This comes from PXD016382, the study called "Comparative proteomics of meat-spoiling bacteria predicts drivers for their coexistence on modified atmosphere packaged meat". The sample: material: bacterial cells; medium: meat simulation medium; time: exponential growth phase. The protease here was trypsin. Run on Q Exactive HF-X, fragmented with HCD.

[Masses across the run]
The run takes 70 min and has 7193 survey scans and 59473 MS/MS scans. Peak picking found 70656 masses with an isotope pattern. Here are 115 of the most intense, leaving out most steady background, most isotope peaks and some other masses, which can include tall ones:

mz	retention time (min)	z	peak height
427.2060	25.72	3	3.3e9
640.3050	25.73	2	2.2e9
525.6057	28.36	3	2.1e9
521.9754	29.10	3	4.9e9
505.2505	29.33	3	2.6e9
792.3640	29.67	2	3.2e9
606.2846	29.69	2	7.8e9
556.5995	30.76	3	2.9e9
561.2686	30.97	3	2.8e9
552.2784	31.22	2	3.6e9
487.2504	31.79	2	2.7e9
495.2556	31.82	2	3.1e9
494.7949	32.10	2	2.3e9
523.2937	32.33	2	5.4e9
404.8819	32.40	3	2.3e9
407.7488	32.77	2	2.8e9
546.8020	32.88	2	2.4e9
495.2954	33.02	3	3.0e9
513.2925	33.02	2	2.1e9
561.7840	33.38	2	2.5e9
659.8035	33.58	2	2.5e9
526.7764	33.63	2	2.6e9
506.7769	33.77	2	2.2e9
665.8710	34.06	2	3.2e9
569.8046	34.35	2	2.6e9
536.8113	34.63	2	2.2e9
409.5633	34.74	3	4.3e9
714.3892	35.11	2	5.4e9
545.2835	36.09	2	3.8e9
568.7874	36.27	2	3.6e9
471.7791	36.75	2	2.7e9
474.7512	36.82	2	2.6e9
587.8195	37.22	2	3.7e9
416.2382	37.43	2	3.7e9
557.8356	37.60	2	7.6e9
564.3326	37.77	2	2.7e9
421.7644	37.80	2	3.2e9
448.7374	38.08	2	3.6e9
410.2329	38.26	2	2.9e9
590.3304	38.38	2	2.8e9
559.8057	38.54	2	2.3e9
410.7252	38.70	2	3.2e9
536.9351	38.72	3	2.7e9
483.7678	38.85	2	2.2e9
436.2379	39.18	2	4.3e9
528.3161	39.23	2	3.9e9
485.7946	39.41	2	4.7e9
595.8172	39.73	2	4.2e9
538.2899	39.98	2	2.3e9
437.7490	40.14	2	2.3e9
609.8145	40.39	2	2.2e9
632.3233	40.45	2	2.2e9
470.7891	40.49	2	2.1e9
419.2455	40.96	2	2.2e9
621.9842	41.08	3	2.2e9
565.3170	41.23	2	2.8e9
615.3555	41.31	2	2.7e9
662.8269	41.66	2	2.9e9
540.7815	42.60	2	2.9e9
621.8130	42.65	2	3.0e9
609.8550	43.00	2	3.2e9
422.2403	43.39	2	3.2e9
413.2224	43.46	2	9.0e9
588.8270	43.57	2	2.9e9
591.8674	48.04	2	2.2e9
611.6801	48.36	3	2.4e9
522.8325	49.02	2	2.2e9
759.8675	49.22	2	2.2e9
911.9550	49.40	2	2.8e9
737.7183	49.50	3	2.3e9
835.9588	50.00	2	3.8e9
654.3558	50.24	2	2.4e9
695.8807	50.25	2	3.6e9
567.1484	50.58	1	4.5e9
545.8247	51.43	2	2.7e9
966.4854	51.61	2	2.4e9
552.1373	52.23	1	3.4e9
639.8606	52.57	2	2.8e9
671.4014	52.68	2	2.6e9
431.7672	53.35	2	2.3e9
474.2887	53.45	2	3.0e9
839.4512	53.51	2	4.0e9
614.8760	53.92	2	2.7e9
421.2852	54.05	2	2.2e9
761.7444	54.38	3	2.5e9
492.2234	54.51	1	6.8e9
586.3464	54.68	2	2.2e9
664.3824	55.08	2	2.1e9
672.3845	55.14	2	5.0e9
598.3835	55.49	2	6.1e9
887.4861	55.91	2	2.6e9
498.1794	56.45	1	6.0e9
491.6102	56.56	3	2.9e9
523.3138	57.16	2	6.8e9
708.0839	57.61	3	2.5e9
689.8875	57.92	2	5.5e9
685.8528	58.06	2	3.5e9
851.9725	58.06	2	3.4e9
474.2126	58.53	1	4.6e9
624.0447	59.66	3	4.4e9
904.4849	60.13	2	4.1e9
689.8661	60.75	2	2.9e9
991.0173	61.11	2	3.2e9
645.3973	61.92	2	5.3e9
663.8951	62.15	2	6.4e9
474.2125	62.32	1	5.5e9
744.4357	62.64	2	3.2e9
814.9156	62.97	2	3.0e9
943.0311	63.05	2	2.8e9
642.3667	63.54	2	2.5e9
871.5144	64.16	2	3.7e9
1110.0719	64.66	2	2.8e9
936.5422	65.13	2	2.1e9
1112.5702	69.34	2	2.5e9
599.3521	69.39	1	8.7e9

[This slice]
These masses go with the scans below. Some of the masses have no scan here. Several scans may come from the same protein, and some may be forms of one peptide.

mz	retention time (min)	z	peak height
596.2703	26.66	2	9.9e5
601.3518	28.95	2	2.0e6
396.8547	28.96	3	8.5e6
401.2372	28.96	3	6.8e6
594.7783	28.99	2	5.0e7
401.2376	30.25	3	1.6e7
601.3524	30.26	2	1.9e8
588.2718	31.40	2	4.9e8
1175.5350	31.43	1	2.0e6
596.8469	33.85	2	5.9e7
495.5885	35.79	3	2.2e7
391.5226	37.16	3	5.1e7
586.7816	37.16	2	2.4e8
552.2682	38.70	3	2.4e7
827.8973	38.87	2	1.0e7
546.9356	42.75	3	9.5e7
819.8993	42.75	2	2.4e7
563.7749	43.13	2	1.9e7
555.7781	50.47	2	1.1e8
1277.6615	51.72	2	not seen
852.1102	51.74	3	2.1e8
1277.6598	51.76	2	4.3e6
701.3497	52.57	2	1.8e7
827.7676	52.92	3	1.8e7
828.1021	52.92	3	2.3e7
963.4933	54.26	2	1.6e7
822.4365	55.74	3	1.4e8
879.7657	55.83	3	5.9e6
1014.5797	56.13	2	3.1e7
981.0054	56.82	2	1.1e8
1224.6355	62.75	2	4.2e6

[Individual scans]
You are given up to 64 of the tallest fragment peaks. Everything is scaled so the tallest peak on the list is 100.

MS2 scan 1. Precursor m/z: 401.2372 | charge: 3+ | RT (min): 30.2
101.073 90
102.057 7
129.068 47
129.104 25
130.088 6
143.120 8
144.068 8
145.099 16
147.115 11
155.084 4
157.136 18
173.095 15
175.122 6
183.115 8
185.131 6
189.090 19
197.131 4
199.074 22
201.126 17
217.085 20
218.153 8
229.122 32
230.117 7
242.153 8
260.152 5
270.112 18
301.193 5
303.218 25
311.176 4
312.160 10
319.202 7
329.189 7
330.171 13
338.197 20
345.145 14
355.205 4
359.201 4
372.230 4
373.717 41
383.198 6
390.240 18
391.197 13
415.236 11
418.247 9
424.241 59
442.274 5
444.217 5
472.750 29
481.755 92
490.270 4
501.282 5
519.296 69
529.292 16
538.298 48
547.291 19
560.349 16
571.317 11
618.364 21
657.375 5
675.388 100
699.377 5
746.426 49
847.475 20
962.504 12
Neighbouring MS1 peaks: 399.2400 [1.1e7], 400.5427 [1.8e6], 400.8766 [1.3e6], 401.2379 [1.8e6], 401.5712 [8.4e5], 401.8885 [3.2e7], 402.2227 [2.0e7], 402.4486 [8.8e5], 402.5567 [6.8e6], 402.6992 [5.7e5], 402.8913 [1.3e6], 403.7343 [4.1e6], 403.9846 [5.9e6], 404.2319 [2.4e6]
Candidates:
  KIAEEAGLATAK, very likely
Matched peaks: 102.057 -> Imm-E | 129.104 -> y1-H2O | 130.088 -> y1-NH3 | 147.115 -> y1 | 201.126 -> y2-NH3 | 218.153 -> y2 | 301.193 -> y3-H2O | 319.202 -> y3 | 372.230 -> y4-H2O | 390.240 -> y4 | 442.274 -> b4 | 519.296 -> b11-H2O++ | 560.349 -> y6 | 571.317 -> b5 | 699.377 -> b7
Probable second peptide in the scan: GALDTAGVTDRK [z=3] - 129.068 -> b2 | 242.153 -> b3 | 303.218 -> y2 | 418.247 -> y3 | 618.364 -> y5 | 675.388 -> y6 | 746.426 -> y7 | 847.475 -> y8 | 962.504 -> y9

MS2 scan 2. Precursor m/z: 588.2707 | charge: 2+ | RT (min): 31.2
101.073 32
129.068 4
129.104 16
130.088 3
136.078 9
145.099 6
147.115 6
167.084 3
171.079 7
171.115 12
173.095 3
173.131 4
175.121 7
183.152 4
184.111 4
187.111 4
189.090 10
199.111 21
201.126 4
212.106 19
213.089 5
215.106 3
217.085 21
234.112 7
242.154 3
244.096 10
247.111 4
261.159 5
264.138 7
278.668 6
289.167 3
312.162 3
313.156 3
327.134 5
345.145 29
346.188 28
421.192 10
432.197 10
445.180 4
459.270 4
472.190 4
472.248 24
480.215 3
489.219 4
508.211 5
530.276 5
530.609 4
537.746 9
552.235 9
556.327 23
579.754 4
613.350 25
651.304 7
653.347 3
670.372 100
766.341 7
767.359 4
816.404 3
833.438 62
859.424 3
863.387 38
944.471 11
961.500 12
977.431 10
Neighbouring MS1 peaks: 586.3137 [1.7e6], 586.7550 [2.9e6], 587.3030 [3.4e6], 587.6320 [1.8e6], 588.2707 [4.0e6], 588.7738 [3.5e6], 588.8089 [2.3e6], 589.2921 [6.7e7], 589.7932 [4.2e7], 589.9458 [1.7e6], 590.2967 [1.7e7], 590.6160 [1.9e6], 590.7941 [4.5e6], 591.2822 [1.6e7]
Candidates:
  TPNPDVMC[Carbamidomethyl]NK, near certain
Matched peaks: 129.104 -> y1-H2O | 130.088 -> y1-NH3 | 147.115 -> y1 | 171.115 -> a2 | 199.111 -> b2 | 261.159 -> y2 | 312.162 -> int(PDV) | 313.156 -> b3 | 327.134 -> int(NPD) | 421.192 -> y3 | 432.197 -> y7++ | 480.215 -> y8-H2O++ | 489.219 -> y8++ | 508.211 -> b5-NH3 | 537.746 -> y9++ | 552.235 -> y4 | 579.754 -> p-NH3++ | 651.304 -> y5 | 863.387 -> y7 | 977.431 -> y8

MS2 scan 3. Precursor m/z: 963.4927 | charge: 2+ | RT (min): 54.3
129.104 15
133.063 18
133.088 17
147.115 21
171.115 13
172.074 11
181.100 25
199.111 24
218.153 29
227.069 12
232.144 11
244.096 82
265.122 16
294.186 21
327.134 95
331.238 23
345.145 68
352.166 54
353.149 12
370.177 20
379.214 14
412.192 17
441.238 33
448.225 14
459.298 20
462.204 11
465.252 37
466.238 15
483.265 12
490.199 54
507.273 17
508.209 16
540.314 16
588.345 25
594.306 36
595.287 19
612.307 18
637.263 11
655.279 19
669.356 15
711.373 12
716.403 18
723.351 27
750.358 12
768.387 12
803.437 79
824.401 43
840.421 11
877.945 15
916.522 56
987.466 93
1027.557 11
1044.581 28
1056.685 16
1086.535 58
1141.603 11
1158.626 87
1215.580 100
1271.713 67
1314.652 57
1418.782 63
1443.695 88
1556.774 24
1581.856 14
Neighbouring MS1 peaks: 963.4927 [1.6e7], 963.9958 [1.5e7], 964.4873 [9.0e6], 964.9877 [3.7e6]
Candidates:
  DQTYFLNQLSQEQLAK, very likely
Matched peaks: 129.104 -> y1-H2O | 147.115 -> y1 | 218.153 -> y2 | 227.069 -> b2-NH3 | 244.096 -> b2 | 265.122 -> int(TY) | 327.134 -> b3-H2O | 331.238 -> y3 | 345.145 -> b3 | 412.192 -> int(TYF) | 459.298 -> y4 | 490.199 -> b4-H2O | 508.209 -> b4 | 588.345 -> y5 | 655.279 -> b5 | 716.403 -> y6 | 750.358 -> b6-H2O | 803.437 -> y7 | 916.522 -> y8 | 1027.557 -> y9-NH3 | 1044.581 -> y9 | 1141.603 -> y10-NH3 | 1158.626 -> y10 | 1271.713 -> y11 | 1418.782 -> y12 | 1581.856 -> y13
Probable second peptide in the scan: GNPTIEVEVYTESGAFGR [z=2] - 172.074 -> b2 | 232.144 -> y2 | 370.177 -> b4 | 379.214 -> y3 | 483.265 -> b5 | 507.273 -> y5 | 594.306 -> y6 | 612.307 -> b6 | 711.373 -> b7 | 723.351 -> y7 | 824.401 -> y8 | 840.421 -> b8 | 987.466 -> y9 | 1086.535 -> y10 | 1215.580 -> y11 | 1314.652 -> y12 | 1443.695 -> y13 | 1556.774 -> y14

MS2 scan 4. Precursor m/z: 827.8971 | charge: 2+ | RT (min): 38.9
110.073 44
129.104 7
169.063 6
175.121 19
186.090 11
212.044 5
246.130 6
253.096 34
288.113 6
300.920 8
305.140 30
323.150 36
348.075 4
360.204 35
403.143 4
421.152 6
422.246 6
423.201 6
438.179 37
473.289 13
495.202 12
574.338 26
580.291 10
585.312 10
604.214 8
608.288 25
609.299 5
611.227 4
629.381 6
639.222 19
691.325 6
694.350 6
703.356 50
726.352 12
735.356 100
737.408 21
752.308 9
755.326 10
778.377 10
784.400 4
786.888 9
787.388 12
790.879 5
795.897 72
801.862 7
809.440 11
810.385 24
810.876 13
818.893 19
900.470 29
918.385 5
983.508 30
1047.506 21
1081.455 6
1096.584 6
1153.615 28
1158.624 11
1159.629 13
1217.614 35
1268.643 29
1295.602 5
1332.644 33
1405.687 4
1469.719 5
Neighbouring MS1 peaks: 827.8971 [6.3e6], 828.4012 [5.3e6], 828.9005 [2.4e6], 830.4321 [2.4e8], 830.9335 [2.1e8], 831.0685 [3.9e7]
Candidates:
  GQHDGLM[Oxidation]YYTIGQR, near certain
Matched peaks: 110.073 -> Imm-H | 169.063 -> b2-NH3 | 175.121 -> y1 | 186.090 -> b2 | 253.096 -> int(HD) | 305.140 -> b3-H2O | 323.150 -> b3 | 360.204 -> y3 | 421.152 -> b4-NH3 | 423.201 -> int(HDGL) | 438.179 -> b4 | 473.289 -> y4 | 495.202 -> b5 | 574.338 -> y5 | 580.291 -> a6 | 608.288 -> b6 | 691.325 -> b7-CH4SO | 703.356 -> y12-CH4SO++ | 726.352 -> y12-H2O++ | 735.356 -> y12++ | 737.408 -> y6 | 755.326 -> b7 | 790.879 -> y13-NH3++ | 795.897 -> p-CH4SO++ | 818.893 -> p-H2O++ | 900.470 -> y7 | 918.385 -> b8 | 983.508 -> y8-CH4SO | 1047.506 -> y8 | 1081.455 -> b9 | 1153.615 -> y10-CH4SO | 1217.614 -> y10 | 1268.643 -> y11-CH4SO | 1295.602 -> b11 | 1332.644 -> y11

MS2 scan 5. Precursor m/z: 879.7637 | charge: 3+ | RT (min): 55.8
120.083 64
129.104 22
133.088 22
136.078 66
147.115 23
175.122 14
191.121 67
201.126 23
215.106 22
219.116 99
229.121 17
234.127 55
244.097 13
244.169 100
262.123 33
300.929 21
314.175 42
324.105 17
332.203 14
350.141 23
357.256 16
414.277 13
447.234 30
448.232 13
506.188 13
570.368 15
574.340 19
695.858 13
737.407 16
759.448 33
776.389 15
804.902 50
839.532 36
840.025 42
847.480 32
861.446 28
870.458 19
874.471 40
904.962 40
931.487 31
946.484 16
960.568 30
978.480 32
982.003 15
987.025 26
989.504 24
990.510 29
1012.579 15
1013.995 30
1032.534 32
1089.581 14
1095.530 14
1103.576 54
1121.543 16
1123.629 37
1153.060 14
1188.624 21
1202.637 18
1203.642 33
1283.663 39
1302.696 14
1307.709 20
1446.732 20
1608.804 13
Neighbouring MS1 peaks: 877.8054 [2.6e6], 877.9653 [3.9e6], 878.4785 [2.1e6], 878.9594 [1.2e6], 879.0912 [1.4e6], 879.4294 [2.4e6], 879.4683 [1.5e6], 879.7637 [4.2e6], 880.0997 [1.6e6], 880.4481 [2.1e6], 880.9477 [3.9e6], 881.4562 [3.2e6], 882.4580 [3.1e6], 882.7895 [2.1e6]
Candidates:
  AFLDYAM[Oxidation]SLGADYVATGHYAQVTR via the M+1 peak, near certain
Matched peaks: 120.083 -> Imm-F | 136.078 -> Imm-Y | 175.122 -> y1 | 191.121 -> a2 | 219.116 -> b2 | 244.097 -> int(GAD) | 332.203 -> b3 | 350.141 -> int(DYA) | 447.234 -> b4 | 574.340 -> y5 | 737.407 -> y6 | 776.389 -> y14++ | 804.902 -> y15++ | 861.446 -> y16++ | 874.471 -> y7 | 904.962 -> y17++ | 931.487 -> y8 | 946.484 -> y18-CH4SO++ | 978.480 -> y18++ | 982.003 -> y19-CH4SO++ | 1013.995 -> y19++ | 1032.534 -> y9 | 1095.530 -> y20++ | 1103.576 -> y10 | 1153.060 -> y21++ | 1202.637 -> y11 | 1203.642 -> y11 iso1 | 1608.804 -> y15

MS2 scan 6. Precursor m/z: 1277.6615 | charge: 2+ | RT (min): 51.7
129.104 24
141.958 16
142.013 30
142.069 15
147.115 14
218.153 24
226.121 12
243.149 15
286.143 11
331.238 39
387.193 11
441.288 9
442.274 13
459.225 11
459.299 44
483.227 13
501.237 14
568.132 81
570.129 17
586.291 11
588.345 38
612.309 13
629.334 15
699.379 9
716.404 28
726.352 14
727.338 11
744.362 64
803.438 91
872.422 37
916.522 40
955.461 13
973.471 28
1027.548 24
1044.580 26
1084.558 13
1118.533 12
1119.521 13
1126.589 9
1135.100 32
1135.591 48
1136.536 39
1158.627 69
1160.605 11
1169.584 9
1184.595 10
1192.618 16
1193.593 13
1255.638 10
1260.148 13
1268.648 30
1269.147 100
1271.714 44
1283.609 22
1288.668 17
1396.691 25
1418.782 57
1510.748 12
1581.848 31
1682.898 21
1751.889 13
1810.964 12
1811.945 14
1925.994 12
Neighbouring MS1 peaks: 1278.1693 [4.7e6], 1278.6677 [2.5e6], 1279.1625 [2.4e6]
Against scan 3, this peptide measures about 628.34 Da heavier. Shared peaks include scan 3's y6, y7, y8, y9, y10, y11, y12 and y13. Moved by the same mass: that scan's b2 to 872.422 (b8 here), b3 to 973.471 (b9 here), b4 to 1136.536 (b10 here), b5 to 1283.609 (b11 here).
Candidates:
  GIDTNKDQTYFLNQLSQEQLAK, near certain
Matched peaks: 129.104 -> y1-H2O | 147.115 -> y1 | 218.153 -> y2 | 243.149 -> int(NK) | 286.143 -> b3 | 331.238 -> y3 | 387.193 -> b4 | 441.288 -> y4-H2O | 442.274 -> y4-NH3 | 459.225 -> int(DTNK) | 459.299 -> y4 | 483.227 -> b5-H2O | 501.237 -> b5 | 588.345 -> y5 | 612.309 -> b6-NH3 | 629.334 -> b6 | 699.379 -> y6-NH3 | 716.404 -> y6 | 726.352 -> b7-H2O | 727.338 -> b7-NH3 | 744.362 -> b7 | 803.438 -> y7 | 872.422 -> b8 | 916.522 -> y8 | 955.461 -> b9-H2O | 973.471 -> b9 | 1027.548 -> y17++ | 1044.580 -> y9 | 1084.558 -> y18++ | 1118.533 -> b10-H2O | 1126.589 -> y19-NH3++ | 1135.100 -> y19++ | 1136.536 -> b10 | 1158.627 -> y10 | 1268.648 -> p-H2O++ | 1269.147 -> p-NH3++ | 1271.714 -> y11 | 1283.609 -> b11 | 1396.691 -> b12 | 1418.782 -> y12 | 1510.748 -> b13 | 1581.848 -> y13 | 1682.898 -> y14 | 1751.889 -> b15 | 1810.964 -> y15 | 1925.994 -> y16

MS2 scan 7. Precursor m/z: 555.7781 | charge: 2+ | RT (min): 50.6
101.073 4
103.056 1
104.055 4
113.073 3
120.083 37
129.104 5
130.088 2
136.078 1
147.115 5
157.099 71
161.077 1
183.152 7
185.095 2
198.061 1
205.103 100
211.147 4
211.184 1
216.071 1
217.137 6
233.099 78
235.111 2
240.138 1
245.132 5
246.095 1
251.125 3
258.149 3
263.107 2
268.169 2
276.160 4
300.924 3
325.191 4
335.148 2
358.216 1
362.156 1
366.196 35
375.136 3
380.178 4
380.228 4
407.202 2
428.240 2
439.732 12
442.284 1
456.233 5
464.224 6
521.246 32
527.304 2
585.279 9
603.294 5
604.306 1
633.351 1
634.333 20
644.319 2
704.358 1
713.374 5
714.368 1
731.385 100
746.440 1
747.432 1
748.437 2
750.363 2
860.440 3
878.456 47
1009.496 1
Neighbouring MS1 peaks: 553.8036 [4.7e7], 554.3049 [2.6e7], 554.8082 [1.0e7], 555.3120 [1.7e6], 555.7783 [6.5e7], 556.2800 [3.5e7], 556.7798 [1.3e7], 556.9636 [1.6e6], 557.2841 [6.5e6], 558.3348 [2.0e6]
Candidates:
  TMFPLGGMEK, near certain
Matched peaks: 104.055 -> Imm-M | 120.083 -> Imm-F | 129.104 -> y1-H2O | 130.088 -> y1-NH3 | 147.115 -> y1 | 183.152 -> int(PL-CO) | 205.103 -> a2 | 211.147 -> int(PL) | 217.137 -> int(FP-CO) | 233.099 -> b2 | 245.132 -> int(FP) | 246.095 -> int(GGM) | 258.149 -> y2-H2O | 268.169 -> int(PLG) | 276.160 -> y2 | 325.191 -> int(PLGG) | 358.216 -> int(FPL) | 362.156 -> b3-H2O | 366.196 -> y7++ | 375.136 -> int(GGME) | 407.202 -> y3 | 439.732 -> y8++ | 456.233 -> int(PLGGM) | 464.224 -> y4 | 521.246 -> y5 | 585.279 -> int(PLGGME) | 634.333 -> y6 | 704.358 -> b7 | 713.374 -> y7-H2O | 731.385 -> y7 | 860.440 -> y8-H2O | 878.456 -> y8 | 1009.496 -> y9

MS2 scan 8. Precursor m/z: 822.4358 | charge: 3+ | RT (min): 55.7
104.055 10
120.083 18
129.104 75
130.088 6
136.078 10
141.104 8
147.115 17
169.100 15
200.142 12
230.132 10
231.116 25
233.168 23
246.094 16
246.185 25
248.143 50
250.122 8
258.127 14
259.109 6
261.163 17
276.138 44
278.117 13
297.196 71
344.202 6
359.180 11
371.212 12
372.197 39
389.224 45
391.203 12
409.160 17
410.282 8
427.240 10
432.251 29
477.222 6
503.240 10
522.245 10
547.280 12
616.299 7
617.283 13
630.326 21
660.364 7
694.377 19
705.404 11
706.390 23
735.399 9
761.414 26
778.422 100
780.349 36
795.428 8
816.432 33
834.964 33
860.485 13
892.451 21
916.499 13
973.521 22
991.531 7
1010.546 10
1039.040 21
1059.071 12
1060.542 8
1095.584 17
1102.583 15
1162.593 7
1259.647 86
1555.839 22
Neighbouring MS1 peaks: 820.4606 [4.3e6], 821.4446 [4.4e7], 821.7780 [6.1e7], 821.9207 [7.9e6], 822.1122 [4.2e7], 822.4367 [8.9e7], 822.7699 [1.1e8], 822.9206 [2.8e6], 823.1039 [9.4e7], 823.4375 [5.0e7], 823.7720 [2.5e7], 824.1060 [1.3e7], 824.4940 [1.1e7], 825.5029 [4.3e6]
Candidates:
  QFLMNYLPAKPGNMVTIDGEVK, near certain
Matched peaks: 104.055 -> Imm-M | 120.083 -> Imm-F | 129.104 -> y1-H2O | 130.088 -> y1-NH3 | 136.078 -> Imm-Y | 141.104 -> int(PA-CO) | 147.115 -> y1 | 169.100 -> int(PA) | 200.142 -> int(AK) | 233.168 -> int(FL-CO) | 246.094 -> int(MN) | 246.185 -> y2 | 248.143 -> a2 | 250.122 -> int(NY-CO) | 258.127 -> b2-H2O | 259.109 -> b2-NH3 | 261.163 -> int(FL) | 276.138 -> b2 | 278.117 -> int(NY) | 297.196 -> int(PAK) | 359.180 -> int(LMN) | 371.212 -> b3-H2O | 372.197 -> b3-NH3 | 389.224 -> b3 | 391.203 -> int(NYL) | 409.160 -> int(MNY) | 410.282 -> int(LPAK) | 432.251 -> y4 | 503.240 -> b4-NH3 | 522.245 -> int(LMNY) | 547.280 -> y5 | 616.299 -> b5-H2O | 617.283 -> b5-NH3 | 630.326 -> y12++ | 660.364 -> y6 | 694.377 -> y13++ | 761.414 -> y7 | 778.422 -> y15++ | 780.349 -> b6-NH3 | 816.432 -> p-H2O+++ | 834.964 -> y16++ | 860.485 -> y8 | 892.451 -> b7-H2O | 916.499 -> y17++ | 973.521 -> y18++ | 991.531 -> y9 | 1039.040 -> y19++ | 1060.542 -> b9-H2O | 1095.584 -> y20++ | 1162.593 -> y11 | 1259.647 -> y12 | 1555.839 -> y15

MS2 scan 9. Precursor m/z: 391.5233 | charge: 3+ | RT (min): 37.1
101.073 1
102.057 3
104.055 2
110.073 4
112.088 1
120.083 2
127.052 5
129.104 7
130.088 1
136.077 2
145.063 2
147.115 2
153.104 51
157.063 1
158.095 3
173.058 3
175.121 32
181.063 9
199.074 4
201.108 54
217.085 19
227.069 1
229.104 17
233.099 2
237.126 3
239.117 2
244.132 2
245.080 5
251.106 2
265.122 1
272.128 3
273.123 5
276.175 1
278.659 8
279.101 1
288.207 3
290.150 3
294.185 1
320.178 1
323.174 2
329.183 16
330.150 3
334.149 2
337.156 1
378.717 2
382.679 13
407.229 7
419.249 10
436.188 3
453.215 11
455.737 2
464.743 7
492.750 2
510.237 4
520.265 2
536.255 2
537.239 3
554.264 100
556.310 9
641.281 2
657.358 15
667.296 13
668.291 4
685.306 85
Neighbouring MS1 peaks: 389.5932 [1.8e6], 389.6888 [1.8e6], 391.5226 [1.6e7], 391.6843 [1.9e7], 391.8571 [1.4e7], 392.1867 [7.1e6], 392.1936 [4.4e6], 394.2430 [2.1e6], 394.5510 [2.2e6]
Candidates:
  DEDGVTHMLR, near certain
Matched peaks: 102.057 -> Imm-E | 104.055 -> Imm-M | 110.073 -> Imm-H | 112.088 -> Imm-R-NH3 | 158.095 -> y1-NH3 | 175.121 -> y1 | 217.085 -> a2 | 227.069 -> b2-H2O | 245.080 -> b2 | 272.128 -> int(DGV) | 278.659 -> y4++ | 288.207 -> y2 | 320.178 -> y5-H2O++ | 329.183 -> y5++ | 378.717 -> y6++ | 407.229 -> y7++ | 419.249 -> y3 | 455.737 -> y8-H2O++ | 464.743 -> y8++ | 520.265 -> y9-H2O++ | 556.310 -> y4 | 657.358 -> y5

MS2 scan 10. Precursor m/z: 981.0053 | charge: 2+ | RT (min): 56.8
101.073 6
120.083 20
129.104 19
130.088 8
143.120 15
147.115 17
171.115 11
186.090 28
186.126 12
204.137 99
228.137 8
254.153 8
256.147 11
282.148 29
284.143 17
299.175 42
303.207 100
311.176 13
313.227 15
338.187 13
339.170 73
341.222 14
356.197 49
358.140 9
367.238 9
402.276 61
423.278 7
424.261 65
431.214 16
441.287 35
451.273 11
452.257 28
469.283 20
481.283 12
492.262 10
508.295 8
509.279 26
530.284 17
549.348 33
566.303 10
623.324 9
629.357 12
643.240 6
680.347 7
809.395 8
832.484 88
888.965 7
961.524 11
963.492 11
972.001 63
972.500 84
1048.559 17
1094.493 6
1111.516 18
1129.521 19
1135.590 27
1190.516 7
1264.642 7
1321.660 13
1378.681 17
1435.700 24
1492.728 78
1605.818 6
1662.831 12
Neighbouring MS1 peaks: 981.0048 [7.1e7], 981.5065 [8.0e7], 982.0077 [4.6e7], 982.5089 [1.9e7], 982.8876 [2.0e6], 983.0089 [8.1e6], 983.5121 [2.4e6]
Candidates:
  QGLGIGGGGESSEPWFVVGK, near certain
Matched peaks: 101.073 -> a1 | 120.083 -> Imm-F | 129.104 -> y1-H2O | 130.088 -> y1-NH3 | 143.120 -> int(GL-CO) | 147.115 -> y1 | 171.115 -> int(GL) | 186.090 -> b2 | 186.126 -> y2-H2O | 204.137 -> y2 | 228.137 -> int(GLG) | 256.147 -> int(PW-CO) | 282.148 -> b3-NH3 | 284.143 -> int(PW) | 299.175 -> b3 | 303.207 -> y3 | 338.187 -> b4-H2O | 339.170 -> b4-NH3 | 341.222 -> int(GLGI) | 356.197 -> b4 | 402.276 -> y4 | 431.214 -> int(PWF) | 441.287 -> a5 | 451.273 -> b5-H2O | 452.257 -> b5-NH3 | 469.283 -> b5 | 508.295 -> b6-H2O | 509.279 -> b6-NH3 | 530.284 -> int(PWFV) | 549.348 -> y5 | 566.303 -> b7-NH3 | 623.324 -> b8-NH3 | 629.357 -> int(PWFVV) | 680.347 -> b9-NH3 | 809.395 -> b10-NH3 | 832.484 -> y7 | 961.524 -> y8 | 972.001 -> p-H2O++ | 972.500 -> p-NH3++ | 1048.559 -> y9 | 1111.516 -> b13-H2O | 1129.521 -> b13 | 1135.590 -> y10 | 1264.642 -> y11 | 1321.660 -> y12 | 1378.681 -> y13 | 1435.700 -> y14 | 1492.728 -> y15 | 1605.818 -> y16 | 1662.831 -> y17

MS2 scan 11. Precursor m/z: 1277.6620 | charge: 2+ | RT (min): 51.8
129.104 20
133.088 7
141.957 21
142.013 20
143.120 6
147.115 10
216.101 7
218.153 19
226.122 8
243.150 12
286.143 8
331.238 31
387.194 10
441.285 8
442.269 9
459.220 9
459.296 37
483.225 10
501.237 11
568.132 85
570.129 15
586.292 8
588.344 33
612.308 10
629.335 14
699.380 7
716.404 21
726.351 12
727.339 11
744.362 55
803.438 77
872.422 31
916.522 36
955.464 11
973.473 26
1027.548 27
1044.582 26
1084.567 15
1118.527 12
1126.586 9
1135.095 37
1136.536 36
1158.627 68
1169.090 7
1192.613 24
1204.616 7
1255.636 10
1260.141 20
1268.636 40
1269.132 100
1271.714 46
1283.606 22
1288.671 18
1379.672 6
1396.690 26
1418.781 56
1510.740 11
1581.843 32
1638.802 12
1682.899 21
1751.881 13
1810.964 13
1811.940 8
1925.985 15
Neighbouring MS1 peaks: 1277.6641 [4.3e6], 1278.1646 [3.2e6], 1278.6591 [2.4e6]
The same precursor as scan 6 and at about the same time. Recurring here: that scan's y12, y13, y14, y15, y16, y17++, y18++ and y19++.
Candidates:
  GIDTNKDQTYFLNQLSQEQLAK, near certain
Matched peaks: 129.104 -> y1-H2O | 143.120 -> a2 | 147.115 -> y1 | 216.101 -> int(TN) | 218.153 -> y2 | 243.150 -> int(NK) | 286.143 -> b3 | 331.238 -> y3 | 387.194 -> b4 | 441.285 -> y4-H2O | 442.269 -> y4-NH3 | 459.296 -> y4 | 483.225 -> b5-H2O | 501.237 -> b5 | 588.344 -> y5 | 612.308 -> b6-NH3 | 629.335 -> b6 | 699.380 -> y6-NH3 | 716.404 -> y6 | 726.351 -> b7-H2O | 727.339 -> b7-NH3 | 744.362 -> b7 | 803.438 -> y7 | 872.422 -> b8 | 916.522 -> y8 | 955.464 -> b9-H2O | 973.473 -> b9 | 1027.548 -> y17++ | 1044.582 -> y9 | 1084.567 -> y18++ | 1118.527 -> b10-H2O | 1126.586 -> y19-NH3++ | 1135.095 -> y19++ | 1136.536 -> b10 | 1158.627 -> y10 | 1169.090 -> b20++ | 1192.613 -> y20++ | 1204.616 -> b21++ | 1271.714 -> y11 | 1283.606 -> b11 | 1379.672 -> b12-NH3 | 1396.690 -> b12 | 1418.781 -> y12 | 1510.740 -> b13 | 1581.843 -> y13 | 1638.802 -> b14 | 1682.899 -> y14 | 1751.881 -> b15 | 1810.964 -> y15 | 1925.985 -> y16

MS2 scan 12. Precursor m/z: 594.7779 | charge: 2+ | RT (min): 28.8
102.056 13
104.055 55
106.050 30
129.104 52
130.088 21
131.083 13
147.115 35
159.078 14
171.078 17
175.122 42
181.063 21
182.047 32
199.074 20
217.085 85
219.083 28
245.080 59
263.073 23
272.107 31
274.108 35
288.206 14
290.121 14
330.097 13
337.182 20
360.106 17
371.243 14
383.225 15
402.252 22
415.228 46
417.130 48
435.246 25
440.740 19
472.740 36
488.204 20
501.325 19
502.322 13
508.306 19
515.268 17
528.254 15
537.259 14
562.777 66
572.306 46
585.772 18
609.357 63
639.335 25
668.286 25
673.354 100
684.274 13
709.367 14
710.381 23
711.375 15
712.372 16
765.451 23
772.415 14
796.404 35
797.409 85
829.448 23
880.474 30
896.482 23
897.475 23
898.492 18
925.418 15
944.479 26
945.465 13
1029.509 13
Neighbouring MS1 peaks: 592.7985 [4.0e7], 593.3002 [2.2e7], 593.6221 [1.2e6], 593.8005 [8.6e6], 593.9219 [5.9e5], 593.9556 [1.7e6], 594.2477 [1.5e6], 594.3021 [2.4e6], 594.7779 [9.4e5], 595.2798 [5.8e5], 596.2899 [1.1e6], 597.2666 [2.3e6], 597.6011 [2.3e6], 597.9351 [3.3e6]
Compared with scan 9, this peptide measures about 15.99 Da heavier. Shared peaks include that scan's b2, y1 and y2. Shifted by that mass, divided by the ion's charge: scan 9's y3 to 435.246, y4 to 572.306, y5 to 673.354, y5++ to 337.182, y7++ to 415.228.
Candidates:
  DEDGVTHM[Oxidation]LR, near certain
Matched peaks: 102.056 -> Imm-E | 104.055 -> Imm-M | 175.122 -> y1 | 217.085 -> a2 | 245.080 -> b2 | 288.206 -> y2 | 337.182 -> y5++ | 360.106 -> b3 | 371.243 -> y3-CH4SO | 383.225 -> y7-CH4SO++ | 415.228 -> y7++ | 417.130 -> b4 | 435.246 -> y3 | 440.740 -> y8-CH4SO++ | 472.740 -> y8++ | 508.306 -> y4-CH4SO | 528.254 -> y9-H2O++ | 537.259 -> y9++ | 562.777 -> p-CH4SO++ | 572.306 -> y4 | 585.772 -> p-H2O++ | 609.357 -> y5-CH4SO | 673.354 -> y5 | 765.451 -> y7-CH4SO | 772.415 -> y6 | 829.448 -> y7 | 880.474 -> y8-CH4SO | 944.479 -> y8

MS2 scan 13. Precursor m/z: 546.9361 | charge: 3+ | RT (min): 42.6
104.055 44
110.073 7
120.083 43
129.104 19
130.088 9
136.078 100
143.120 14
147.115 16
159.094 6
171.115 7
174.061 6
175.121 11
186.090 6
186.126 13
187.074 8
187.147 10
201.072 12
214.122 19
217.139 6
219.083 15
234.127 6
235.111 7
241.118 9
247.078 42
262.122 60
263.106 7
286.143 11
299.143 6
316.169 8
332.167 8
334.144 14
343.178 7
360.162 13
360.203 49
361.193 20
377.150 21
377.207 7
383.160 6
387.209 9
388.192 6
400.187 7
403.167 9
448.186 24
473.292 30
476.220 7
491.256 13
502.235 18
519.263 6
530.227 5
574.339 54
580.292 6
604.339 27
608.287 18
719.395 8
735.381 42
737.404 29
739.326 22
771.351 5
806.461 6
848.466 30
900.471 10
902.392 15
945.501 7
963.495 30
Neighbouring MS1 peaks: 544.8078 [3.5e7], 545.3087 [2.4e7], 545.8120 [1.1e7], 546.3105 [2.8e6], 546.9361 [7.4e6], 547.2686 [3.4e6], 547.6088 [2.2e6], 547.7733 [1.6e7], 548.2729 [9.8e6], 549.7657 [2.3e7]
Against scan 4, the neutral mass is about 15.99 Da lighter. The peaks in common include scan 4's b2, b6, y1, y3, y4, y5, y6 and y7. Shifted by that mass: scan 4's b7 to 739.326, b8 to 902.392.
Candidates:
  GQHDGLMYYTIGQR, near certain
Matched peaks: 104.055 -> Imm-M | 110.073 -> Imm-H | 136.078 -> Imm-Y | 175.121 -> y1 | 186.090 -> b2 | 286.143 -> int(DGL) | 343.178 -> y3-NH3 | 360.203 -> y3 | 473.292 -> y4 | 574.339 -> y5 | 580.292 -> a6 | 608.287 -> b6 | 719.395 -> y6-H2O | 737.404 -> y6 | 739.326 -> b7 | 900.471 -> y7 | 902.392 -> b8
Probable second peptide in the scan: MDIMLNTEK [z=2] - 147.115 -> y1 | 247.078 -> b2 | 360.162 -> b3 | 377.207 -> y3 | 491.256 -> y4 | 604.339 -> y5 | 735.381 -> y6 | 848.466 -> y7 | 963.495 -> y8

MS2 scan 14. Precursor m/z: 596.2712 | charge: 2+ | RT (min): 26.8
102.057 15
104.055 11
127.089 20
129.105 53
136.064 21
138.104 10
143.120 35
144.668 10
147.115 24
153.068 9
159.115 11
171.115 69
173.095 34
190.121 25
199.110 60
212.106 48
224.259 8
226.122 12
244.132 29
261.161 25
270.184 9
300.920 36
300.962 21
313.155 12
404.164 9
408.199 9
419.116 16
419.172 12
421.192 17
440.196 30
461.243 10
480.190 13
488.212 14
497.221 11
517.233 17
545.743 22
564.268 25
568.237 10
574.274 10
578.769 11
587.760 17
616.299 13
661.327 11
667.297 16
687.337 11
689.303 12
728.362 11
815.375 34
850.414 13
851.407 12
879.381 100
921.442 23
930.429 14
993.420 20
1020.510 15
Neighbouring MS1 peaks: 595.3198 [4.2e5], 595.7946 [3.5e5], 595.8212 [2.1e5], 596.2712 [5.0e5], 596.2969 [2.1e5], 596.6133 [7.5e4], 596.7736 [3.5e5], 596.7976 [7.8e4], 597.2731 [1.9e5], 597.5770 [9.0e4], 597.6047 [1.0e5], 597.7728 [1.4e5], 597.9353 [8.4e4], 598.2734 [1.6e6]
Relative to scan 2, the neutral mass is about 16.00 Da heavier. Shared peaks include that scan's b2, b3, y1, y2 and y3. Moved by the same mass, divided by the ion's charge: scan 2's y5 to 667.297, y7 to 879.381, y7++ to 440.196, y8 to 993.420, y8++ to 497.221.
Candidates:
  TPNPDVM[Oxidation]C[Carbamidomethyl]NK, near certain
Matched peaks: 104.055 -> Imm-M | 129.105 -> y1-H2O | 147.115 -> y1 | 171.115 -> a2 | 199.110 -> b2 | 244.132 -> y2-NH3 | 261.161 -> y2 | 313.155 -> b3 | 404.164 -> y3-NH3 | 421.192 -> y3 | 440.196 -> y7++ | 488.212 -> y8-H2O++ | 497.221 -> y8++ | 545.743 -> y9++ | 564.268 -> p-CH4SO++ | 587.760 -> p-NH3++ | 667.297 -> y5 | 879.381 -> y7 | 993.420 -> y8

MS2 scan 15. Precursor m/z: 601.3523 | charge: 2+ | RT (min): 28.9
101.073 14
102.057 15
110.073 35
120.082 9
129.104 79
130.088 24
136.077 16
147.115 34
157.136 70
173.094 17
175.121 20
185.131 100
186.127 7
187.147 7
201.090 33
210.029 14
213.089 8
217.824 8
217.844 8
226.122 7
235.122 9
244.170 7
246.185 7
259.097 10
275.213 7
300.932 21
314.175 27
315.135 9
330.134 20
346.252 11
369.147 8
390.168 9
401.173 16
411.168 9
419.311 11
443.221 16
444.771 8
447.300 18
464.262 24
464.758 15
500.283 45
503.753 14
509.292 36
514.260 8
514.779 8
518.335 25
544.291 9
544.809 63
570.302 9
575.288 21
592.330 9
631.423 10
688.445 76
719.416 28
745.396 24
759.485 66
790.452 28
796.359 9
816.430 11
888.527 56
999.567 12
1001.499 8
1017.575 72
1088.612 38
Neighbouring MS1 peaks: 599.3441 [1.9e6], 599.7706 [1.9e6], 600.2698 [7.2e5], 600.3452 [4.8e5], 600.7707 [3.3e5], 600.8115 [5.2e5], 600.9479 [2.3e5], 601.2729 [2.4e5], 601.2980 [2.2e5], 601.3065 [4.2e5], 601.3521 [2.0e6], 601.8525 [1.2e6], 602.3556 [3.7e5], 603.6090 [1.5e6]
Candidates:
  IAEEAGLATAKK, near certain
Matched peaks: 102.057 -> Imm-E | 129.104 -> y1-H2O | 130.088 -> y1-NH3 | 147.115 -> y1 | 157.136 -> a2 | 173.094 -> int(AT) | 185.131 -> b2 | 201.090 -> int(AE) | 259.097 -> int(EE) | 275.213 -> y2 | 314.175 -> b3 | 330.134 -> int(AEE) | 346.252 -> y3 | 401.173 -> int(AEEA) | 443.221 -> b4 | 444.771 -> y9++ | 447.300 -> y4 | 500.283 -> y10-H2O++ | 509.292 -> y10++ | 514.260 -> b5 | 518.335 -> y5 | 544.809 -> y11++ | 631.423 -> y6 | 688.445 -> y7 | 759.485 -> y8 | 888.527 -> y9 | 999.567 -> y10-H2O | 1017.575 -> y10 | 1088.612 -> y11

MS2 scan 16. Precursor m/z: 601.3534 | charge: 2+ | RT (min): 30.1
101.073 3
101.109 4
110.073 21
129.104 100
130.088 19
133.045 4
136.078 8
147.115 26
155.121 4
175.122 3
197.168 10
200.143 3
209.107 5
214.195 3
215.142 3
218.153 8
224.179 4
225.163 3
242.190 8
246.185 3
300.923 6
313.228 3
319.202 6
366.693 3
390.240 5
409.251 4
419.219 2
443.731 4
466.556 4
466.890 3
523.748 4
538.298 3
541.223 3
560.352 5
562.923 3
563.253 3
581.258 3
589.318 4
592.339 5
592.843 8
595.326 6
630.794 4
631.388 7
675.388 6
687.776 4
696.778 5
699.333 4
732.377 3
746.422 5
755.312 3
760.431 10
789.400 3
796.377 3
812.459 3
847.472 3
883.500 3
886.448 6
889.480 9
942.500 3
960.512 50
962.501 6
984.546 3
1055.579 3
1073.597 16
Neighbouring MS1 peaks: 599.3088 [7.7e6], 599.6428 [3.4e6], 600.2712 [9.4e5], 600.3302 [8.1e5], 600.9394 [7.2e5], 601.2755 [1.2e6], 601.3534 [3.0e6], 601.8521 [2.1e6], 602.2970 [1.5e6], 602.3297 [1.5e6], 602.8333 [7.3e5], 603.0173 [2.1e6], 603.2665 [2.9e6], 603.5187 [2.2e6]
Same neutral mass as scan 1, at another charge and at about the same time. Recurring here: scan 1's y1, y2, y3, y4 and y6.
Candidates:
  KIAEEAGLATAK, near certain
Matched peaks: 101.109 -> a1 | 129.104 -> y1-H2O | 130.088 -> y1-NH3 | 147.115 -> y1 | 200.143 -> y2-H2O | 214.195 -> a2 | 218.153 -> y2 | 224.179 -> b2-H2O | 225.163 -> b2-NH3 | 242.190 -> b2 | 313.228 -> b3 | 319.202 -> y3 | 390.240 -> y4 | 560.352 -> y6 | 592.339 -> p-H2O++ | 592.843 -> p-NH3++ | 631.388 -> y7 | 760.431 -> y8 | 812.459 -> b8 | 883.500 -> b9 | 889.480 -> y9 | 942.500 -> y10-H2O | 960.512 -> y10 | 984.546 -> b10 | 1055.579 -> b11 | 1073.597 -> y11
Probable second peptide in the scan: GALDTAGVTDRK [z=2] - 675.388 -> y6 | 746.422 -> y7 | 847.472 -> y8 | 962.501 -> y9

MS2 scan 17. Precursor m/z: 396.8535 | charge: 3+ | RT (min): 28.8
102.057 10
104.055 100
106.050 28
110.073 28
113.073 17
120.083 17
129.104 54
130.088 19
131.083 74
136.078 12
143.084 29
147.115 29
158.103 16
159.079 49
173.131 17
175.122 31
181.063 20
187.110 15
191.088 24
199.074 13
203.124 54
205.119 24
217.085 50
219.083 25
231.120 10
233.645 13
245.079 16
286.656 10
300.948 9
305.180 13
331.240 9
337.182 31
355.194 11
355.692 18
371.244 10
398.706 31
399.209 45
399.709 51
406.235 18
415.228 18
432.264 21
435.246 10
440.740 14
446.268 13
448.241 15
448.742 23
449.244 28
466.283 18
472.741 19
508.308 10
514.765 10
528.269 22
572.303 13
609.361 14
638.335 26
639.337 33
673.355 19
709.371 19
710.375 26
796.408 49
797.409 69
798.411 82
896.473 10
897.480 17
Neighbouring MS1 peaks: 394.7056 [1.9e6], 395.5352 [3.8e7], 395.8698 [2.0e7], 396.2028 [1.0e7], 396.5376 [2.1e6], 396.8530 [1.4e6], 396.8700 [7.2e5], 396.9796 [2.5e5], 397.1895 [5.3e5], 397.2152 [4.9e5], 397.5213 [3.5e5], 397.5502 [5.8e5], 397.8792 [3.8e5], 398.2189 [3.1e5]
Same neutral mass as scan 12, in a different charge state and at about the same time. Shared peaks include that scan's b2, y1, y3, y4, y5, y5++, y7++ and y8++.
Candidates:
  DEDGVTHM[Oxidation]LR, near certain
Matched peaks: 102.057 -> Imm-E | 104.055 -> Imm-M | 110.073 -> Imm-H | 175.122 -> y1 | 217.085 -> a2 | 245.079 -> b2 | 286.656 -> y4++ | 305.180 -> y5-CH4SO++ | 337.182 -> y5++ | 371.244 -> y3-CH4SO | 415.228 -> y7++ | 435.246 -> y3 | 440.740 -> y8-CH4SO++ | 472.741 -> y8++ | 508.308 -> y4-CH4SO | 572.303 -> y4 | 673.355 -> y5
Probable second peptide in the scan: ASMVSAGDYKR [z=3] - 159.079 -> b2 | 466.283 -> y3 | 638.335 -> y5 | 709.371 -> y6 | 796.408 -> y7

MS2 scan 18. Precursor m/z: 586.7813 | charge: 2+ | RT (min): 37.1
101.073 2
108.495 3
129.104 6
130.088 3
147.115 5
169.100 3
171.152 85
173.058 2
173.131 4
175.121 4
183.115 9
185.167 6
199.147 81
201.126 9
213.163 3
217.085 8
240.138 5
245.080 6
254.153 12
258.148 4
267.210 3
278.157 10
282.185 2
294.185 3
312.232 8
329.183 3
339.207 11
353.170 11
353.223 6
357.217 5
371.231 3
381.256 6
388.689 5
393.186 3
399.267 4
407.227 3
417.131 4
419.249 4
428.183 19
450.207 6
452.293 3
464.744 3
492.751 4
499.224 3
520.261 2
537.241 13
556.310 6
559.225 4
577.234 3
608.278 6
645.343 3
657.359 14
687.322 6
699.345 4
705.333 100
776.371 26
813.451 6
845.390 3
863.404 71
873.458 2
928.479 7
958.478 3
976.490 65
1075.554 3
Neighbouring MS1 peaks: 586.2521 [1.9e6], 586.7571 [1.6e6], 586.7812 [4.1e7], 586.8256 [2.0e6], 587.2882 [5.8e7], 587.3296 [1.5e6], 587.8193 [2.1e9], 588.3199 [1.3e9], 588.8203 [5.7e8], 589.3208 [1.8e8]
Same neutral mass as scan 9, at another charge and at about the same time. The peaks in common include scan 9's b2, y1, y3, y4, y5, y5++, y7++ and y8++.
Candidates:
  DEDGVTHMLR, very likely
Matched peaks: 175.121 -> y1 | 217.085 -> a2 | 245.080 -> b2 | 329.183 -> y5++ | 407.227 -> y7++ | 417.131 -> b4 | 419.249 -> y3 | 464.744 -> y8++ | 520.261 -> y9-H2O++ | 556.310 -> y4 | 657.359 -> y5 | 813.451 -> y7 | 928.479 -> y8

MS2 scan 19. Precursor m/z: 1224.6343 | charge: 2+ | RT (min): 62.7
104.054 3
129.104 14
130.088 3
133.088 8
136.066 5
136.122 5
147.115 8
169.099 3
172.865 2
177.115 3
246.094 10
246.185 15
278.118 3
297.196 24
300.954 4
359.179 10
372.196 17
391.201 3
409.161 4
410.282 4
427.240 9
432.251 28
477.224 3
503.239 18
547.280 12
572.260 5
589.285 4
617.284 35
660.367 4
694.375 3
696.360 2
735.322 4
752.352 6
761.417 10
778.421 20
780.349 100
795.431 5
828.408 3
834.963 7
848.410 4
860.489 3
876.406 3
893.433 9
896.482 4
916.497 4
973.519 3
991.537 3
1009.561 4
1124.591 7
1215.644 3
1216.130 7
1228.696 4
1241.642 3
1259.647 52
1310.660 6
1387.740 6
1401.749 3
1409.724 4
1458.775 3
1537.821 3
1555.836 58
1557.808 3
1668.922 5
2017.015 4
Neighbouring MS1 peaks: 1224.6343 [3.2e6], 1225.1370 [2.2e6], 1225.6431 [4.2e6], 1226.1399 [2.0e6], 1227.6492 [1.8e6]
Against scan 8, this peptide measures about 17.03 Da lighter. Shared peaks include scan 8's y8, y12, y13++, y15, y15++, y16++, y17++ and y18++. Moved by the same mass: scan 8's b3 to 372.196.
Candidates:
  [Gln->pyro-Glu]-QFLMNYLPAKPGNMVTIDGEVK, near certain
Matched peaks: 104.054 -> Imm-M | 129.104 -> y1-H2O | 130.088 -> y1-NH3 | 147.115 -> y1 | 169.099 -> int(PA) | 246.094 -> int(MN) | 246.185 -> y2 | 278.118 -> int(NY) | 297.196 -> int(PAK) | 359.179 -> int(LMN) | 372.196 -> b3 | 391.201 -> int(NYL) | 409.161 -> int(MNY) | 410.282 -> int(LPAK) | 432.251 -> y4 | 503.239 -> b4 | 547.280 -> y5 | 589.285 -> a5 | 617.284 -> b5 | 660.367 -> y6 | 694.375 -> y13++ | 752.352 -> a6 | 761.417 -> y7 | 778.421 -> y15++ | 780.349 -> b6 | 834.963 -> y16++ | 860.489 -> y8 | 876.406 -> b7-NH3 | 893.433 -> b7 | 916.497 -> y17++ | 973.519 -> y18++ | 1216.130 -> p-NH3++ | 1241.642 -> y12-H2O | 1259.647 -> y12 | 1387.740 -> y13 | 1458.775 -> y14 | 1537.821 -> y15-H2O | 1555.836 -> y15 | 1668.922 -> y16 | 2017.015 -> b18

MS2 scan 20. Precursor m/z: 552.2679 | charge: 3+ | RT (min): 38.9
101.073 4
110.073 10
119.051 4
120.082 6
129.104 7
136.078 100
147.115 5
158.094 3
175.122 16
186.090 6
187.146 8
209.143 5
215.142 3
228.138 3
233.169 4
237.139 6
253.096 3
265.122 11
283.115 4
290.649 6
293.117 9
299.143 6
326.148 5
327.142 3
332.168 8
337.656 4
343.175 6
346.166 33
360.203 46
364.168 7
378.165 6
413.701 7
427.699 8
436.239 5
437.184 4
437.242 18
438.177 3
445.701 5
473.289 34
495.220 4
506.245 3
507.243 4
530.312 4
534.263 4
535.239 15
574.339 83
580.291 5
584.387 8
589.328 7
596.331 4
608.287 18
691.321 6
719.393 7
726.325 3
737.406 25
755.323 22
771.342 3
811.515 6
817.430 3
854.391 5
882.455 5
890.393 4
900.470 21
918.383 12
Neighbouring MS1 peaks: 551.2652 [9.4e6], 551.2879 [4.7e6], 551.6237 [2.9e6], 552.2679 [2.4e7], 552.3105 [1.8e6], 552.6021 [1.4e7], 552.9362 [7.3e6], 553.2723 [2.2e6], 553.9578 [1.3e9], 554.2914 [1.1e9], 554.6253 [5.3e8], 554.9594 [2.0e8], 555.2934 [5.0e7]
The same neutral mass as scan 4, in a different charge state and at about the same time. Recurring here: that scan's b7, b8, y1, y3, y4, y5, y6 and y7.
Candidates:
  GQHDGLM[Oxidation]YYTIGQR, near certain
Matched peaks: 101.073 -> Imm-Q | 110.073 -> Imm-H | 136.078 -> Imm-Y | 158.094 -> a2 | 175.122 -> y1 | 186.090 -> b2 | 187.146 -> int(TI-CO) | 215.142 -> int(TI) | 253.096 -> int(HD) | 265.122 -> int(YT) | 343.175 -> y3-NH3 | 360.203 -> y3 | 378.165 -> b7++ | 438.177 -> b4 | 473.289 -> y4 | 574.339 -> y5 | 580.291 -> a6 | 608.287 -> b6 | 691.321 -> b7-CH4SO | 719.393 -> y6-H2O | 737.406 -> y6 | 755.323 -> b7 | 854.391 -> b8-CH4SO | 882.455 -> y7-H2O | 890.393 -> a8 | 900.470 -> y7 | 918.383 -> b8

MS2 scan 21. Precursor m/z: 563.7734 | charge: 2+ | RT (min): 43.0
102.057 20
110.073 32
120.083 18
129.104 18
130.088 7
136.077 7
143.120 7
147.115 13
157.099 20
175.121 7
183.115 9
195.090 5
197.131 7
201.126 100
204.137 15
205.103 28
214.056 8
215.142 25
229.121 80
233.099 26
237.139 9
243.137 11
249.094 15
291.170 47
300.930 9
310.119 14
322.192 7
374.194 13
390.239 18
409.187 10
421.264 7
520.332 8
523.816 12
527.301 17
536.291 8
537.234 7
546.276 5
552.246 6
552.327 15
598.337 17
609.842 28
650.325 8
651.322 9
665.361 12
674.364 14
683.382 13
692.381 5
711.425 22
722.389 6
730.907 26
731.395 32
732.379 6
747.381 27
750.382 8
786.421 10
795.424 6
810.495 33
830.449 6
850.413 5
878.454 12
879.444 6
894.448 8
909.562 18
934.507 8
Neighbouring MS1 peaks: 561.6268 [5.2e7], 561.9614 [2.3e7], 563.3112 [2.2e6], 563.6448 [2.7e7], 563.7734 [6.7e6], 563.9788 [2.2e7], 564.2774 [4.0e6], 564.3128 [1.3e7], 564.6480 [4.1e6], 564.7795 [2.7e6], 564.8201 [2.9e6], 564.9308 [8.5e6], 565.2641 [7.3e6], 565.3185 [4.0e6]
Compared with scan 7, this peptide measures about 15.99 Da heavier. Shared peaks include that scan's b2 and y1. Moved by the same mass, divided by the ion's charge: that scan's y6 to 650.325, y7 to 747.381, y7++ to 374.194, y8 to 894.448.
Candidates:
  TMFPLGGM[Oxidation]EK, near certain
Matched peaks: 102.057 -> Imm-E | 120.083 -> Imm-F | 129.104 -> y1-H2O | 130.088 -> y1-NH3 | 147.115 -> y1 | 205.103 -> a2 | 233.099 -> b2 | 374.194 -> y7++ | 650.325 -> y6 | 683.382 -> y7-CH4SO | 747.381 -> y7 | 830.449 -> y8-CH4SO | 894.448 -> y8

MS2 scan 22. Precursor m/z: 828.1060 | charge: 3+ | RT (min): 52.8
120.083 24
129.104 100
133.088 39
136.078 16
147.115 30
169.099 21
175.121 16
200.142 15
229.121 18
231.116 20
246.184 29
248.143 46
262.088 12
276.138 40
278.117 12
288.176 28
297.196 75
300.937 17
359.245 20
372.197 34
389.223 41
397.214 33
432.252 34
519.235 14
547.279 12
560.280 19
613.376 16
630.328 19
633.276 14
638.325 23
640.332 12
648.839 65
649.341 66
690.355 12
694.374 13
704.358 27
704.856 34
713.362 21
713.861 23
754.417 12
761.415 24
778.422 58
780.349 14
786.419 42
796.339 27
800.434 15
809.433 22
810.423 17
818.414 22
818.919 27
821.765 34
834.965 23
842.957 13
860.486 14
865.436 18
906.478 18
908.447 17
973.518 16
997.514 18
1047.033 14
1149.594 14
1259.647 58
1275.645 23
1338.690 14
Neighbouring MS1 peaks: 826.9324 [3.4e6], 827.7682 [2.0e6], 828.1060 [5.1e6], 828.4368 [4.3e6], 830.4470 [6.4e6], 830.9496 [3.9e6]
Candidates:
  QFLM[Oxidation]NYLPAKPGNMVTIDGEVK via the M+1 peak, near certain
Matched peaks: 120.083 -> Imm-F | 129.104 -> y1-H2O | 136.078 -> Imm-Y | 147.115 -> y1 | 246.184 -> y2 | 248.143 -> a2 | 276.138 -> b2 | 297.196 -> int(PAK) | 372.197 -> b3-NH3 | 389.223 -> b3 | 432.252 -> y4 | 519.235 -> b4-NH3 | 547.279 -> y5 | 630.328 -> y12++ | 633.276 -> b5-NH3 | 694.374 -> y13++ | 761.415 -> y7 | 778.422 -> y15++ | 796.339 -> b6-NH3 | 821.765 -> p-H2O+++ | 834.965 -> y16++ | 860.486 -> y8 | 908.447 -> b7-H2O | 973.518 -> y18++ | 1047.033 -> y19++ | 1259.647 -> y12

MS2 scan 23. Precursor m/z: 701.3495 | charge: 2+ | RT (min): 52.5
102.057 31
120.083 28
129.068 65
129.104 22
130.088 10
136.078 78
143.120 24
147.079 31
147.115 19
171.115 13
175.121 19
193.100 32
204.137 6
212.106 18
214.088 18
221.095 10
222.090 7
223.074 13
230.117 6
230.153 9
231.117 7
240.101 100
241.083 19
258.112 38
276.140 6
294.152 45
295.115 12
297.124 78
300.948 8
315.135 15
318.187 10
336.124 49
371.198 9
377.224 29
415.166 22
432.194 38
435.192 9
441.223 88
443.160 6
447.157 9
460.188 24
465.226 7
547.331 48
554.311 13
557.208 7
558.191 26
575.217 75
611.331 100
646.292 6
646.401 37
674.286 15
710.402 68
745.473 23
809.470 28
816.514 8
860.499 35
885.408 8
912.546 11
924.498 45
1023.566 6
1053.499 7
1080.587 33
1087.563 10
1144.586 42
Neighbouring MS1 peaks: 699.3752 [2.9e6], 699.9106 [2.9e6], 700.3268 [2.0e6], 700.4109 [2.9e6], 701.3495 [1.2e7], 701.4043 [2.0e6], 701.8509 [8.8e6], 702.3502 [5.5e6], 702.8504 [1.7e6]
Candidates:
  EQGYDVVGIFM[Oxidation]K, near certain
Matched peaks: 102.057 -> a1 | 120.083 -> Imm-F | 129.104 -> y1-H2O | 130.088 -> y1-NH3 | 136.078 -> Imm-Y | 143.120 -> int(GI-CO) | 147.115 -> y1 | 171.115 -> int(GI) | 193.100 -> int(GY-CO) | 221.095 -> int(GY) | 230.117 -> a2 | 230.153 -> y2-CH4SO | 240.101 -> b2-H2O | 241.083 -> b2-NH3 | 258.112 -> b2 | 276.140 -> y2-H2O | 294.152 -> y2 | 295.115 -> int(FM[Oxidation]) | 297.124 -> b3-H2O | 315.135 -> b3 | 318.187 -> int(GIF) | 336.124 -> int(GYD) | 371.198 -> int(DVVG) | 377.224 -> y3-CH4SO | 435.192 -> int(GYDV) | 441.223 -> y3 | 460.188 -> b4-H2O | 465.226 -> int(GIFM[Oxidation]) | 547.331 -> y5-CH4SO | 554.311 -> y4 | 575.217 -> b5-H2O | 611.331 -> y5 | 646.401 -> y6-CH4SO | 674.286 -> b6-H2O | 710.402 -> y6 | 745.473 -> y7-CH4SO | 809.470 -> y7 | 860.499 -> y8-CH4SO | 924.498 -> y8 | 1023.566 -> y9-CH4SO | 1080.587 -> y10-CH4SO | 1087.563 -> y9 | 1144.586 -> y10

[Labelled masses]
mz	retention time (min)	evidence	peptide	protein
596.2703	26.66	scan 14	TPNPDVM[Oxidation]C[Carbamidomethyl]NK	mnmA
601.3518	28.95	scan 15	IAEEAGLATAKK	mnmA
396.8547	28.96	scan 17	DEDGVTHM[Oxidation]LR	mnmA
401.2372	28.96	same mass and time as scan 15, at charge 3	IAEEAGLATAKK	mnmA
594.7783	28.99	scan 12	DEDGVTHM[Oxidation]LR	mnmA
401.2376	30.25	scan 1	KIAEEAGLATAK	mnmA
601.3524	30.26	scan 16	KIAEEAGLATAK	mnmA
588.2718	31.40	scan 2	TPNPDVMC[Carbamidomethyl]NK	mnmA
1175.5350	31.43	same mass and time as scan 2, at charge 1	TPNPDVMC[Carbamidomethyl]NK	mnmA
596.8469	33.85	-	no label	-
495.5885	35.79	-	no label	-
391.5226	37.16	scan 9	DEDGVTHMLR	mnmA
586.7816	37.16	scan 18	DEDGVTHMLR	mnmA
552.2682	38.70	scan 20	GQHDGLM[Oxidation]YYTIGQR	mnmA
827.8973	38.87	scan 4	GQHDGLM[Oxidation]YYTIGQR	mnmA
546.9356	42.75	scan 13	GQHDGLMYYTIGQR	mnmA
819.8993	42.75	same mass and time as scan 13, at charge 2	GQHDGLMYYTIGQR	mnmA
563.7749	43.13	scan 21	TMFPLGGM[Oxidation]EK	mnmA
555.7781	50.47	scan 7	TMFPLGGMEK	mnmA
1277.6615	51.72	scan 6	GIDTNKDQTYFLNQLSQEQLAK	mnmA
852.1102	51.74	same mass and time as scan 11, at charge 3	GIDTNKDQTYFLNQLSQEQLAK	mnmA
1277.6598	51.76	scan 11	GIDTNKDQTYFLNQLSQEQLAK	mnmA
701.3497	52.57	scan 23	EQGYDVVGIFM[Oxidation]K	mnmA
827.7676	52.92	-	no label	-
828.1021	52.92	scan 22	QFLM[Oxidation]NYLPAKPGNMVTIDGEVK via the M+1 peak	mnmA
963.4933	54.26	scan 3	DQTYFLNQLSQEQLAK	mnmA
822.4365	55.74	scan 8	QFLMNYLPAKPGNMVTIDGEVK	mnmA
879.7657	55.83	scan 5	AFLDYAM[Oxidation]SLGADYVATGHYAQVTR via the M+1 peak	mnmA
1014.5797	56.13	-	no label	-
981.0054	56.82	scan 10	QGLGIGGGGESSEPWFVVGK	mnmA
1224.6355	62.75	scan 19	[Gln->pyro-Glu]-QFLMNYLPAKPGNMVTIDGEVK	mnmA

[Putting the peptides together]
- Scans 1, 2, 3, 4, 5, 6, 7, 8, 9, 10, 11, 12, 13, 14, 15, 16, 17, 18, 19, 20, 21, 22 and 23: 12 peptides of tRNA-specific 2-thiouridylase MnmA (mnmA, A0A5F0N084). These scans cover residues 32-43, 100-109, 115-180, 185-197 and 213-268 of its 378 residues.